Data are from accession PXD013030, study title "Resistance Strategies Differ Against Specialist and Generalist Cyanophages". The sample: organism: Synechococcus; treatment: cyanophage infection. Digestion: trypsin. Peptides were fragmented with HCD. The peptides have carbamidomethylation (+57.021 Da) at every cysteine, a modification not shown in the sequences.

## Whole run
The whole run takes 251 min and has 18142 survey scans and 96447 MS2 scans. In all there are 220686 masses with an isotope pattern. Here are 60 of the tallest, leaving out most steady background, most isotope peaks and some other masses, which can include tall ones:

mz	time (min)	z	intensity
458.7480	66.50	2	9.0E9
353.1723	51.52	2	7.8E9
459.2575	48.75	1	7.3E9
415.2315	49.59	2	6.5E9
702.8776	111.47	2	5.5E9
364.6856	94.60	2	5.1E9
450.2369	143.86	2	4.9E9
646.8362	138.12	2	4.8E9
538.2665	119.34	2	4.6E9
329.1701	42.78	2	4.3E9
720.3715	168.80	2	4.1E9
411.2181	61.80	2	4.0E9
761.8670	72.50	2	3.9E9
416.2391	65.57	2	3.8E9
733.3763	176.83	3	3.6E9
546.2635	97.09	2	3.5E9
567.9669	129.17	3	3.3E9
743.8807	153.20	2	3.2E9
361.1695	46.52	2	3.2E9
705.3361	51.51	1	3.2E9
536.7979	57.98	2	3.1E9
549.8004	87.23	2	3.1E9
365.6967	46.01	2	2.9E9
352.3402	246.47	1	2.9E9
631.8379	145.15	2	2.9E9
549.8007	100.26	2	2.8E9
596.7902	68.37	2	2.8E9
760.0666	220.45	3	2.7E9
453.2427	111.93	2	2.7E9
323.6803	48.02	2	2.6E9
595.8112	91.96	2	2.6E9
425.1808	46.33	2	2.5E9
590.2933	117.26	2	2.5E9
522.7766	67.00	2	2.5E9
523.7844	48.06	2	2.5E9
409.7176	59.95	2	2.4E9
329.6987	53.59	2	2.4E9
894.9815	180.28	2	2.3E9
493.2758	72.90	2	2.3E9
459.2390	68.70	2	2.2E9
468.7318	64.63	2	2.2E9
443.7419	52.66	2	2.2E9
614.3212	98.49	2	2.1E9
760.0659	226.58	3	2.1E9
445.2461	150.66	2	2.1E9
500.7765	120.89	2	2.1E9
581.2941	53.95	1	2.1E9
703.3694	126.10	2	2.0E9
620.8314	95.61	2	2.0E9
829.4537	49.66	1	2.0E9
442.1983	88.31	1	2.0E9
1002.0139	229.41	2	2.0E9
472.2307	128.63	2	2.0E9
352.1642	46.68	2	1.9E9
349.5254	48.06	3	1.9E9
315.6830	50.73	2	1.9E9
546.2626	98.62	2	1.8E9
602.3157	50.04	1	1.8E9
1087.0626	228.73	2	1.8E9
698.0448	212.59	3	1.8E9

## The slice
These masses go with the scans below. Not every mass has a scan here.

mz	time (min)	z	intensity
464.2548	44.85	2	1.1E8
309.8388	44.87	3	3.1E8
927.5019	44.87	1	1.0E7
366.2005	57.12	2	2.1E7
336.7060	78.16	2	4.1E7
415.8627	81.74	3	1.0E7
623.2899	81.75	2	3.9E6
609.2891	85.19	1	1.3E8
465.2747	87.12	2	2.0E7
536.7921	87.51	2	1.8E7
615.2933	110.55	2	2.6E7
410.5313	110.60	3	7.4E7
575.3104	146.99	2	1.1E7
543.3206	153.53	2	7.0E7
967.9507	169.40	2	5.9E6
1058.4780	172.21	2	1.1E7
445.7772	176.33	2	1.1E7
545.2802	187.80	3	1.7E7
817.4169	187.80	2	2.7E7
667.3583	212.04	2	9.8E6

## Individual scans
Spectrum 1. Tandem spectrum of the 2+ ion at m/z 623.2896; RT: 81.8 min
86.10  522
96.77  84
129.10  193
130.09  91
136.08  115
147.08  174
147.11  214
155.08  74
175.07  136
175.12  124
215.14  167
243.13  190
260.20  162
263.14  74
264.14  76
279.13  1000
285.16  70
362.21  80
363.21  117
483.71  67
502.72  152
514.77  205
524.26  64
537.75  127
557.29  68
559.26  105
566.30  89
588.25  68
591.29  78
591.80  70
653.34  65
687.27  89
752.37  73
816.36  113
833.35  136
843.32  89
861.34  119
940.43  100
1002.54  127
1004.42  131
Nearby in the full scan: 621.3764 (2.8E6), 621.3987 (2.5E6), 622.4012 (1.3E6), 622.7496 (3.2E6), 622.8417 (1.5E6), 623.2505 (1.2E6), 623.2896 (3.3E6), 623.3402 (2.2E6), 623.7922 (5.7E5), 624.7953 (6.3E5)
Call: AGLGMEVM[Oxidation]HER [98%]
Fragment ions:
86.10  522 <Imm-L/I>
96.77  84 <n/a>
129.10  193 <n/a>
130.09  91 <n/a>
136.08  115 <n/a>
147.08  174 <n/a>
147.11  214 <n/a>
155.08  74 <n/a>
175.07  136 <n/a>
175.12  124 <y1>
215.14  167 <n/a>
243.13  190 <n/a>
260.20  162 <n/a>
263.14  74 <n/a>
264.14  76 <n/a>
279.13  1000 <n/a>
285.16  70 <n/a>
362.21  80 <n/a>
363.21  117 <n/a>
483.71  67 <n/a>
502.72  152 <y8 2+>
514.77  205 <n/a>
524.26  64 <y4-CH4SO>
537.75  127 <n/a>
557.29  68 <n/a>
559.26  105 <b6>
566.30  89 <n/a>
588.25  68 <y4>
591.29  78 <precursor-CH4SO 2+>
591.80  70 <n/a>
653.34  65 <n/a>
687.27  89 <n/a>
752.37  73 <y6-CH4SO>
816.36  113 <y6>
833.35  136 <n/a>
843.32  89 <n/a>
861.34  119 <n/a>
940.43  100 <y8-CH4SO>
1002.54  127 <n/a>
1004.42  131 <y8>

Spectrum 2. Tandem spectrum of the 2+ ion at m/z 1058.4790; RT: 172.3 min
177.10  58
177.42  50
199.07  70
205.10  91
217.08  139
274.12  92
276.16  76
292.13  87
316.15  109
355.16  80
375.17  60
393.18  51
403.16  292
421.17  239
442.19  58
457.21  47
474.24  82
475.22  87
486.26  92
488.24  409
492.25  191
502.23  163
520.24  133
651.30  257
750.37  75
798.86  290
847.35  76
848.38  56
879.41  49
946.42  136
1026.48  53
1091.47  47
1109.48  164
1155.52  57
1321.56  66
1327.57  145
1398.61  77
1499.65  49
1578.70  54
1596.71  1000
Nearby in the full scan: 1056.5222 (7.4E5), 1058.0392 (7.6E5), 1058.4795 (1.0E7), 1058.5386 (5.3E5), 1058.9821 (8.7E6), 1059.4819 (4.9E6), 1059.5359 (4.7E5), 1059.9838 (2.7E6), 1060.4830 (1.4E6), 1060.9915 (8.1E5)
Call: GFSEVPTAGDEFEVYPDEK [99%]
Fragment ions:
177.10  58 <a2>
177.42  50 <n/a>
199.07  70 <internal SE-H2O>
205.10  91 <b2>
217.08  139 <internal SE>
274.12  92 <b3-H2O>
276.16  76 <y2>
292.13  87 <b3>
316.15  109 <internal SEV>
355.16  80 <n/a>
375.17  60 <n/a>
393.18  51 <a4>
403.16  292 <b4-H2O>
421.17  239 <b4>
442.19  58 <internal PTAGD>
457.21  47 <n/a>
474.24  82 <n/a>
475.22  87 <internal VYPD>
486.26  92 <n/a>
488.24  409 <y4>
492.25  191 <a5>
502.23  163 <b5-H2O>
520.24  133 <b5>
651.30  257 <y5>
750.37  75 <y6>
798.86  290 <y14 2+>
847.35  76 <n/a>
848.38  56 <n/a>
879.41  49 <y7>
946.42  136 <n/a>
1026.48  53 <y8>
1091.47  47 <n/a>
1109.48  164 <n/a>
1155.52  57 <y9>
1321.56  66 <n/a>
1327.57  145 <y11>
1398.61  77 <y12>
1499.65  49 <y13>
1578.70  54 <y14-H2O>
1596.71  1000 <y14>

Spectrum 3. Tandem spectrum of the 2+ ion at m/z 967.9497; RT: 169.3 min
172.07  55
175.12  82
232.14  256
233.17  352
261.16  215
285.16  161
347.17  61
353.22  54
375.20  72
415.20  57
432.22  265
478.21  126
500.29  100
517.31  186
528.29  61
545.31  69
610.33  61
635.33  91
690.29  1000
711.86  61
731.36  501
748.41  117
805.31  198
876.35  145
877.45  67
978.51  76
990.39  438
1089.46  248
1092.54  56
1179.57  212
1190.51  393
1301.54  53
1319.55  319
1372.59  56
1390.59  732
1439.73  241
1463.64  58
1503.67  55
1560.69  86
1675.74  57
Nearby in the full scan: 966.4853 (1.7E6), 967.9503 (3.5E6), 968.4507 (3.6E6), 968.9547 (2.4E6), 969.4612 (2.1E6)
Call: FINGIAETVNADPDMDGR [99%]
Fragment ions:
172.07  55 <internal NG>
175.12  82 <y1>
232.14  256 <y2>
233.17  352 <a2>
261.16  215 <b2>
285.16  161 <internal ING>
347.17  61 <y3>
353.22  54 <n/a>
375.20  72 <b3>
415.20  57 <b4-NH3>
432.22  265 <b4>
478.21  126 <y4>
500.29  100 <n/a>
517.31  186 <a5>
528.29  61 <b5-NH3>
545.31  69 <b5>
610.33  61 <n/a>
635.33  91 <n/a>
690.29  1000 <y6>
711.86  61 <n/a>
731.36  501 <n/a>
748.41  117 <n/a>
805.31  198 <y7>
876.35  145 <y8>
877.45  67 <n/a>
978.51  76 <n/a>
990.39  438 <y9>
1089.46  248 <y10>
1092.54  56 <n/a>
1179.57  212 <n/a>
1190.51  393 <y11>
1301.54  53 <y12-H2O>
1319.55  319 <y12>
1372.59  56 <y13-H2O>
1390.59  732 <y13>
1439.73  241 <n/a>
1463.64  58 <n/a>
1503.67  55 <y14>
1560.69  86 <y15>
1675.74  57 <n/a>

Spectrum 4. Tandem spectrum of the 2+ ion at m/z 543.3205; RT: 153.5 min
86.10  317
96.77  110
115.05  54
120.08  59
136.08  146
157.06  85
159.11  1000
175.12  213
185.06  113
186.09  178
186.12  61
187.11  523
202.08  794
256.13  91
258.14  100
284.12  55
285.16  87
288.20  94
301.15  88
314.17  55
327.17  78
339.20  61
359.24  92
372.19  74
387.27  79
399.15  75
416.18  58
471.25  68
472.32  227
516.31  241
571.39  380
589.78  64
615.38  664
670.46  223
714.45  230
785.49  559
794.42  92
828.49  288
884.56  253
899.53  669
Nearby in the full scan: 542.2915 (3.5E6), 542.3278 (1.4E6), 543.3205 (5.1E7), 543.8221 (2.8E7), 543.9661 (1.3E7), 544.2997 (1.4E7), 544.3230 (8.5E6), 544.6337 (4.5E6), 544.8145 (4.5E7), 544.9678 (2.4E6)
Call: SVANVVEVLR [99%]
Fragment ions:
86.10  317 <Imm-L/I>
96.77  110 <n/a>
115.05  54 <n/a>
120.08  59 <n/a>
136.08  146 <n/a>
157.06  85 <n/a>
159.11  1000 <a2>
175.12  213 <y1>
185.06  113 <n/a>
186.09  178 <internal AN>
186.12  61 <n/a>
187.11  523 <b2>
202.08  794 <n/a>
256.13  91 <n/a>
258.14  100 <b3>
284.12  55 <n/a>
285.16  87 <internal VAN>
288.20  94 <y2>
301.15  88 <n/a>
314.17  55 <n/a>
327.17  78 <n/a>
339.20  61 <n/a>
359.24  92 <n/a>
372.19  74 <b4>
387.27  79 <y3>
399.15  75 <n/a>
416.18  58 <n/a>
471.25  68 <b5>
472.32  227 <n/a>
516.31  241 <y4>
571.39  380 <n/a>
589.78  64 <n/a>
615.38  664 <y5>
670.46  223 <n/a>
714.45  230 <y6>
785.49  559 <n/a>
794.42  92 <n/a>
828.49  288 <y7>
884.56  253 <n/a>
899.53  669 <y8>

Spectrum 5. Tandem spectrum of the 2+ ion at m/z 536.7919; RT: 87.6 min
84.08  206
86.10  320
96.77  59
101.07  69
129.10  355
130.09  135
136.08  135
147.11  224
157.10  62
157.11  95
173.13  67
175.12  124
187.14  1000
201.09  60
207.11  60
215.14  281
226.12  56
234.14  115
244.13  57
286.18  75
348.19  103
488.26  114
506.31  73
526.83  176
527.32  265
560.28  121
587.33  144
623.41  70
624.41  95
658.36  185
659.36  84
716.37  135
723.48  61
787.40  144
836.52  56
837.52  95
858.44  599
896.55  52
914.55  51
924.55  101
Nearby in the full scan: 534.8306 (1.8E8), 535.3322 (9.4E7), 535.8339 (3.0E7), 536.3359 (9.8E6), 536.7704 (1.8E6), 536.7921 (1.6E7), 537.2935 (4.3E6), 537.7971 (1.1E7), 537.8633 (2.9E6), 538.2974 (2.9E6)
Call: TIAEAVNQAR [99%]
Fragment ions:
84.08  206 <n/a>
86.10  320 <Imm-L/I>
96.77  59 <n/a>
101.07  69 <Imm-Q>
129.10  355 <n/a>
130.09  135 <n/a>
136.08  135 <n/a>
147.11  224 <n/a>
157.10  62 <n/a>
157.11  95 <y1-H2O>
173.13  67 <n/a>
175.12  124 <y1>
187.14  1000 <a2>
201.09  60 <internal AE>
207.11  60 <n/a>
215.14  281 <b2>
226.12  56 <n/a>
234.14  115 <n/a>
244.13  57 <n/a>
286.18  75 <b3>
348.19  103 <n/a>
488.26  114 <y4>
506.31  73 <n/a>
526.83  176 <n/a>
527.32  265 <n/a>
560.28  121 <n/a>
587.33  144 <y5>
623.41  70 <n/a>
624.41  95 <n/a>
658.36  185 <y6>
659.36  84 <n/a>
716.37  135 <n/a>
723.48  61 <n/a>
787.40  144 <y7>
836.52  56 <n/a>
837.52  95 <n/a>
858.44  599 <y8>
896.55  52 <n/a>
914.55  51 <n/a>
924.55  101 <n/a>

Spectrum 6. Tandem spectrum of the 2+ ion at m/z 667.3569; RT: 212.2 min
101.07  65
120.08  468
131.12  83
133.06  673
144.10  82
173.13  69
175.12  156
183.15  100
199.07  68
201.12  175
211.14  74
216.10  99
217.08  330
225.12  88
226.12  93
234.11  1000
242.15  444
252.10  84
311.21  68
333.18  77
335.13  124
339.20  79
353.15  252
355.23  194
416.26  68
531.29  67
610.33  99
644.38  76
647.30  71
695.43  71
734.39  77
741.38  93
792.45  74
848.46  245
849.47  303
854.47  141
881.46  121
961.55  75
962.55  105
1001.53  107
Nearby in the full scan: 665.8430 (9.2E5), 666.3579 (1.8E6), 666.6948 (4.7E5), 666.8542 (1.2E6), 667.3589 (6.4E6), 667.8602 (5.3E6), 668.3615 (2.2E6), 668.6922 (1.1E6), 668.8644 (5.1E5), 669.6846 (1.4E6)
Call: unidentified

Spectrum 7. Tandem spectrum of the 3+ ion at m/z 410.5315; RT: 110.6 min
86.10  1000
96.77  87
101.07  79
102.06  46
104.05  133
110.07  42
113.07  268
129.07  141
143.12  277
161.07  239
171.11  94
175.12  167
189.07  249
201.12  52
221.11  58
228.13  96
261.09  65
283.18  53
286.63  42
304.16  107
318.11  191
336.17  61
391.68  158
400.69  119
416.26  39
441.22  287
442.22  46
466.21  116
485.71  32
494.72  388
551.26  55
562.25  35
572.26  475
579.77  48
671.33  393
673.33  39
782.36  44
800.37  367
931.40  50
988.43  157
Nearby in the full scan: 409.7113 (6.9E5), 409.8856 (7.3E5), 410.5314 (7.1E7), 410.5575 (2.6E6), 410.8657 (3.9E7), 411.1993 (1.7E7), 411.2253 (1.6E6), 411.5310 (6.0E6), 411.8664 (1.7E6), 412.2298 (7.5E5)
Against scan 1, this peptide measures about 15.99 Da lighter. Recurring here: that scan's y1. Shifted by that mass, divided by the ion's charge: scan 1's y4 to 572.26, y6 to 800.37, y8 to 988.43, y8 2+ to 494.72.
Call: AGLGMEVMHER [99%]
Fragment ions:
86.10  1000 <Imm-L/I>
96.77  87 <n/a>
101.07  79 <a2>
102.06  46 <Imm-E>
104.05  133 <Imm-M>
110.07  42 <Imm-H>
113.07  268 <n/a>
129.07  141 <b2>
143.12  277 <internal GL-CO>
161.07  239 <internal GM-CO>
171.11  94 <internal GL>
175.12  167 <y1>
189.07  249 <internal GM>
201.12  52 <n/a>
221.11  58 <y3 2+>
228.13  96 <internal GLG>
261.09  65 <internal ME>
283.18  53 <n/a>
286.63  42 <y4 2+>
304.16  107 <y2>
318.11  191 <internal GME>
336.17  61 <y5 2+>
391.68  158 <y6-H2O 2+>
400.69  119 <y6 2+>
416.26  39 <n/a>
441.22  287 <y3>
442.22  46 <n/a>
466.21  116 <y7 2+>
485.71  32 <y8-H2O 2+>
494.72  388 <y8 2+>
551.26  55 <y9 2+>
562.25  35 <n/a>
572.26  475 <y4>
579.77  48 <y10 2+>
671.33  393 <y5>
673.33  39 <n/a>
782.36  44 <y6-H2O>
800.37  367 <y6>
931.40  50 <n/a>
988.43  157 <y8>

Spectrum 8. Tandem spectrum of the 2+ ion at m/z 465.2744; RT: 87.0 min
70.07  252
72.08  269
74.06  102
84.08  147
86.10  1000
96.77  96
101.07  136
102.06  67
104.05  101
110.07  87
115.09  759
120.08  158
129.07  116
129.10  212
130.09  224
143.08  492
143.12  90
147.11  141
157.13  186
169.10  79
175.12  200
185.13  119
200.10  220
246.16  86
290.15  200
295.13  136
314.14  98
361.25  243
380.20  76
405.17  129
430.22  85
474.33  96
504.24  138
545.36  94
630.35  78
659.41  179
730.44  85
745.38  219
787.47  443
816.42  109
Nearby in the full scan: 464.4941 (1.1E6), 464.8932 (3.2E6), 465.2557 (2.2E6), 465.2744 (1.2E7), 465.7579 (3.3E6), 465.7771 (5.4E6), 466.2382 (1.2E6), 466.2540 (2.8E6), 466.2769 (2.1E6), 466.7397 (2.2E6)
Call: AAGANAITLK [99%]
Fragment ions:
70.07  252 <n/a>
72.08  269 <n/a>
74.06  102 <Imm-T>
84.08  147 <Imm-K-NH3>
86.10  1000 <Imm-L/I>
96.77  96 <n/a>
101.07  136 <internal AG-CO>
102.06  67 <n/a>
104.05  101 <n/a>
110.07  87 <n/a>
115.09  759 <a2>
120.08  158 <n/a>
129.07  116 <internal AG>
129.10  212 <y1-H2O>
130.09  224 <y1-NH3>
143.08  492 <b2>
143.12  90 <n/a>
147.11  141 <y1>
157.13  186 <internal AI-CO>
169.10  79 <n/a>
175.12  200 <n/a>
185.13  119 <internal AI>
200.10  220 <b3>
246.16  86 <n/a>
290.15  200 <n/a>
295.13  136 <n/a>
314.14  98 <internal AGAN>
361.25  243 <y3>
380.20  76 <n/a>
405.17  129 <n/a>
430.22  85 <n/a>
474.33  96 <y4>
504.24  138 <n/a>
545.36  94 <y5>
630.35  78 <n/a>
659.41  179 <y6>
730.44  85 <y7>
745.38  219 <n/a>
787.47  443 <y8>
816.42  109 <n/a>

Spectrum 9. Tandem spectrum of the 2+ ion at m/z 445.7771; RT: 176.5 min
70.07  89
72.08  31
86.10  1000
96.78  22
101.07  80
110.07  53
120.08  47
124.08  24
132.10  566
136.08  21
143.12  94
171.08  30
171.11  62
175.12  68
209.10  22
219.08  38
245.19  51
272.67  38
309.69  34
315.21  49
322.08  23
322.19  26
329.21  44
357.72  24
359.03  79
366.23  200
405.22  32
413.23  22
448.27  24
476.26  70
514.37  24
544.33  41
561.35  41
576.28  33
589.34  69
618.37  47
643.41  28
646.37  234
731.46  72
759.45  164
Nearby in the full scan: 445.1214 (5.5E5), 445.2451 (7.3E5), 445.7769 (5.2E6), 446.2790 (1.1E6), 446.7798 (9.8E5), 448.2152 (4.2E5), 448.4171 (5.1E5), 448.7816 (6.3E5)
Call: GPLHALGLL [50%]; else GPLHAIGLL [50%]
I/L variants: identical fragment masses.
Fragment ions (top candidate):
70.07  89 <Imm-P>
72.08  31 <n/a>
86.10  1000 <Imm-L/I>
96.78  22 <n/a>
101.07  80 <n/a>
110.07  53 <Imm-H>
120.08  47 <n/a>
124.08  24 <n/a>
132.10  566 <y1>
136.08  21 <n/a>
143.12  94 <internal LG-CO>
171.08  30 <n/a>
171.11  62 <internal LG>
175.12  68 <n/a>
209.10  22 <internal HA>
219.08  38 <n/a>
245.19  51 <y2>
272.67  38 <n/a>
309.69  34 <n/a>
315.21  49 <n/a>
322.08  23 <n/a>
322.19  26 <internal LHA>
329.21  44 <n/a>
357.72  24 <n/a>
359.03  79 <n/a>
366.23  200 <n/a>
405.22  32 <b4>
413.23  22 <n/a>
448.27  24 <a5>
476.26  70 <b5>
514.37  24 <n/a>
544.33  41 <n/a>
561.35  41 <a6>
576.28  33 <n/a>
589.34  69 <b6>
618.37  47 <a7>
643.41  28 <n/a>
646.37  234 <b7>
731.46  72 <a8>
759.45  164 <b8>

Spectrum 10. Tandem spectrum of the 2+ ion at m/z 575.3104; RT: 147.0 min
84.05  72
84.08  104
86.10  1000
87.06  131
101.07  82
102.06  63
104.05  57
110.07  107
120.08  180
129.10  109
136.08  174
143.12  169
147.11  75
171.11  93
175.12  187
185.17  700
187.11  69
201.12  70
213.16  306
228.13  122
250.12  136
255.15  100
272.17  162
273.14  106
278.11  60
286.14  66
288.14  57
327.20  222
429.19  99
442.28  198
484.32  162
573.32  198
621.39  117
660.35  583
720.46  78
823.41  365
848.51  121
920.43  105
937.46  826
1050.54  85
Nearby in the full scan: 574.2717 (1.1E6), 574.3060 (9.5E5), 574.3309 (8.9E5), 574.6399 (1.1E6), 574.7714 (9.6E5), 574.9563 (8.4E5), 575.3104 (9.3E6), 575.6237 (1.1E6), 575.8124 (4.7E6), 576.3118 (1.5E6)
Call: VLNYSMGLPR [99%]
Fragment ions:
84.05  72 <n/a>
84.08  104 <n/a>
86.10  1000 <Imm-L/I>
87.06  131 <Imm-N>
101.07  82 <n/a>
102.06  63 <n/a>
104.05  57 <Imm-M>
110.07  107 <n/a>
120.08  180 <n/a>
129.10  109 <n/a>
136.08  174 <Imm-Y>
143.12  169 <internal GL-CO>
147.11  75 <n/a>
171.11  93 <internal GL>
175.12  187 <y1>
185.17  700 <a2>
187.11  69 <n/a>
201.12  70 <n/a>
213.16  306 <b2>
228.13  122 <internal LN>
250.12  136 <internal NY-CO>
255.15  100 <y2-NH3>
272.17  162 <y2>
273.14  106 <n/a>
278.11  60 <internal NY>
286.14  66 <n/a>
288.14  57 <n/a>
327.20  222 <b3>
429.19  99 <n/a>
442.28  198 <y4>
484.32  162 <n/a>
573.32  198 <y5>
621.39  117 <n/a>
660.35  583 <y6>
720.46  78 <n/a>
823.41  365 <y7>
848.51  121 <n/a>
920.43  105 <y8-NH3>
937.46  826 <y8>
1050.54  85 <y9>

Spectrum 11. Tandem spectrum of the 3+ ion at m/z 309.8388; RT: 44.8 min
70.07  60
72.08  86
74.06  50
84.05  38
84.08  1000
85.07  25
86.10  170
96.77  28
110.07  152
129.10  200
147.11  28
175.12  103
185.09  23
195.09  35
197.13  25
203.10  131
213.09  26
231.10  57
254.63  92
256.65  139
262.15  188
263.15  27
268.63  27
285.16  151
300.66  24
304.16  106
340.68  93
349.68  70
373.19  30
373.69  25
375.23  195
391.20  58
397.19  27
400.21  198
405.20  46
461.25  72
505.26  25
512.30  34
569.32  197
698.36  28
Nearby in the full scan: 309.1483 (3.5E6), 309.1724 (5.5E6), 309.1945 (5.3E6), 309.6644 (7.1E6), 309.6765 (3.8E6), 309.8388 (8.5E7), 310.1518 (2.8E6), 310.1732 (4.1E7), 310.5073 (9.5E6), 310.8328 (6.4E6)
Call: KTEGHLSR [99%]
Fragment ions:
70.07  60 <n/a>
72.08  86 <n/a>
74.06  50 <Imm-T>
84.05  38 <Imm-E-H2O>
84.08  1000 <Imm-K-NH3>
85.07  25 <n/a>
86.10  170 <Imm-L/I>
96.77  28 <n/a>
110.07  152 <Imm-H>
129.10  200 <n/a>
147.11  28 <n/a>
175.12  103 <y1>
185.09  23 <n/a>
195.09  35 <internal GH>
197.13  25 <n/a>
203.10  131 <internal TE-CO>
213.09  26 <internal TE-H2O>
231.10  57 <internal TE>
254.63  92 <n/a>
256.65  139 <y4 2+>
262.15  188 <y2>
263.15  27 <n/a>
268.63  27 <b5-NH3 2+>
285.16  151 <y5 2+>
300.66  24 <n/a>
304.16  106 <precursor-NH3 3+>
340.68  93 <y6-H2O 2+>
349.68  70 <y6 2+>
373.19  30 <n/a>
373.69  25 <n/a>
375.23  195 <y3>
391.20  58 <y7-H2O 2+>
397.19  27 <n/a>
400.21  198 <y7 2+>
405.20  46 <n/a>
461.25  72 <n/a>
505.26  25 <n/a>
512.30  34 <y4>
569.32  197 <y5>
698.36  28 <y6>

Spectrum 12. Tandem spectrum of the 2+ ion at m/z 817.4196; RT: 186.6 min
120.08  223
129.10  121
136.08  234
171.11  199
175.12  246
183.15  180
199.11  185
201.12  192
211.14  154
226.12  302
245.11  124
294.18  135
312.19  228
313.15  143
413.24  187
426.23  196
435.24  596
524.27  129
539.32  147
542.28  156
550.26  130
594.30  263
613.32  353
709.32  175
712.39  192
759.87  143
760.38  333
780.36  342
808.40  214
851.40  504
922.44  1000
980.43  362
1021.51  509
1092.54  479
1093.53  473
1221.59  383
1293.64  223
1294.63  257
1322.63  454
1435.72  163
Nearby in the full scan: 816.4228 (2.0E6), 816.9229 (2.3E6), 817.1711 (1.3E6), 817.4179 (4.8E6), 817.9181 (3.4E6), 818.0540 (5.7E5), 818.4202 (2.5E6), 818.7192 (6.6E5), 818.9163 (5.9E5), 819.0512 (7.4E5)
Call: TPLTEAVAAADSQGRF [99%]
Fragment ions:
120.08  223 <Imm-F>
129.10  121 <n/a>
136.08  234 <n/a>
171.11  199 <a2>
175.12  246 <n/a>
183.15  180 <internal PL-CO>
199.11  185 <b2>
201.12  192 <n/a>
211.14  154 <internal PL>
226.12  302 <n/a>
245.11  124 <n/a>
294.18  135 <b3-H2O>
312.19  228 <b3>
313.15  143 <n/a>
413.24  187 <b4>
426.23  196 <n/a>
435.24  596 <n/a>
524.27  129 <b5-H2O>
539.32  147 <n/a>
542.28  156 <b5>
550.26  130 <n/a>
594.30  263 <y5>
613.32  353 <b6>
709.32  175 <y6>
712.39  192 <b7>
759.87  143 <n/a>
760.38  333 <n/a>
780.36  342 <y7>
808.40  214 <precursor-H2O 2+>
851.40  504 <y8>
922.44  1000 <y9>
980.43  362 <n/a>
1021.51  509 <y10>
1092.54  479 <y11>
1093.53  473 <n/a>
1221.59  383 <y12>
1293.64  223 <n/a>
1294.63  257 <b14-H2O>
1322.63  454 <y13>
1435.72  163 <y14>

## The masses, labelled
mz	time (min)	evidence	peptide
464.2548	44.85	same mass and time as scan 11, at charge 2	KTEGHLSR
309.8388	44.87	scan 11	KTEGHLSR
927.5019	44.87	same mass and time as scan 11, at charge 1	KTEGHLSR
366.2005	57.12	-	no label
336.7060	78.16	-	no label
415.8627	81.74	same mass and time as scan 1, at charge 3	AGLGMEVM[Oxidation]HER
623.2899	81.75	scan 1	AGLGMEVM[Oxidation]HER
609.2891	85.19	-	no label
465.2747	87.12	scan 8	AAGANAITLK
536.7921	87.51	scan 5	TIAEAVNQAR
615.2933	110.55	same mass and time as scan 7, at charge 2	AGLGMEVMHER
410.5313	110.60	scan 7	AGLGMEVMHER
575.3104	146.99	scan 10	VLNYSMGLPR
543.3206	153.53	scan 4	SVANVVEVLR
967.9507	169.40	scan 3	FINGIAETVNADPDMDGR
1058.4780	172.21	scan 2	GFSEVPTAGDEFEVYPDEK
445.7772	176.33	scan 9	GPLHALGLL (I or L uncertain)
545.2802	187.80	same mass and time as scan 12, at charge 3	TPLTEAVAAADSQGRF
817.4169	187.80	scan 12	TPLTEAVAAADSQGRF
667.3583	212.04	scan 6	no label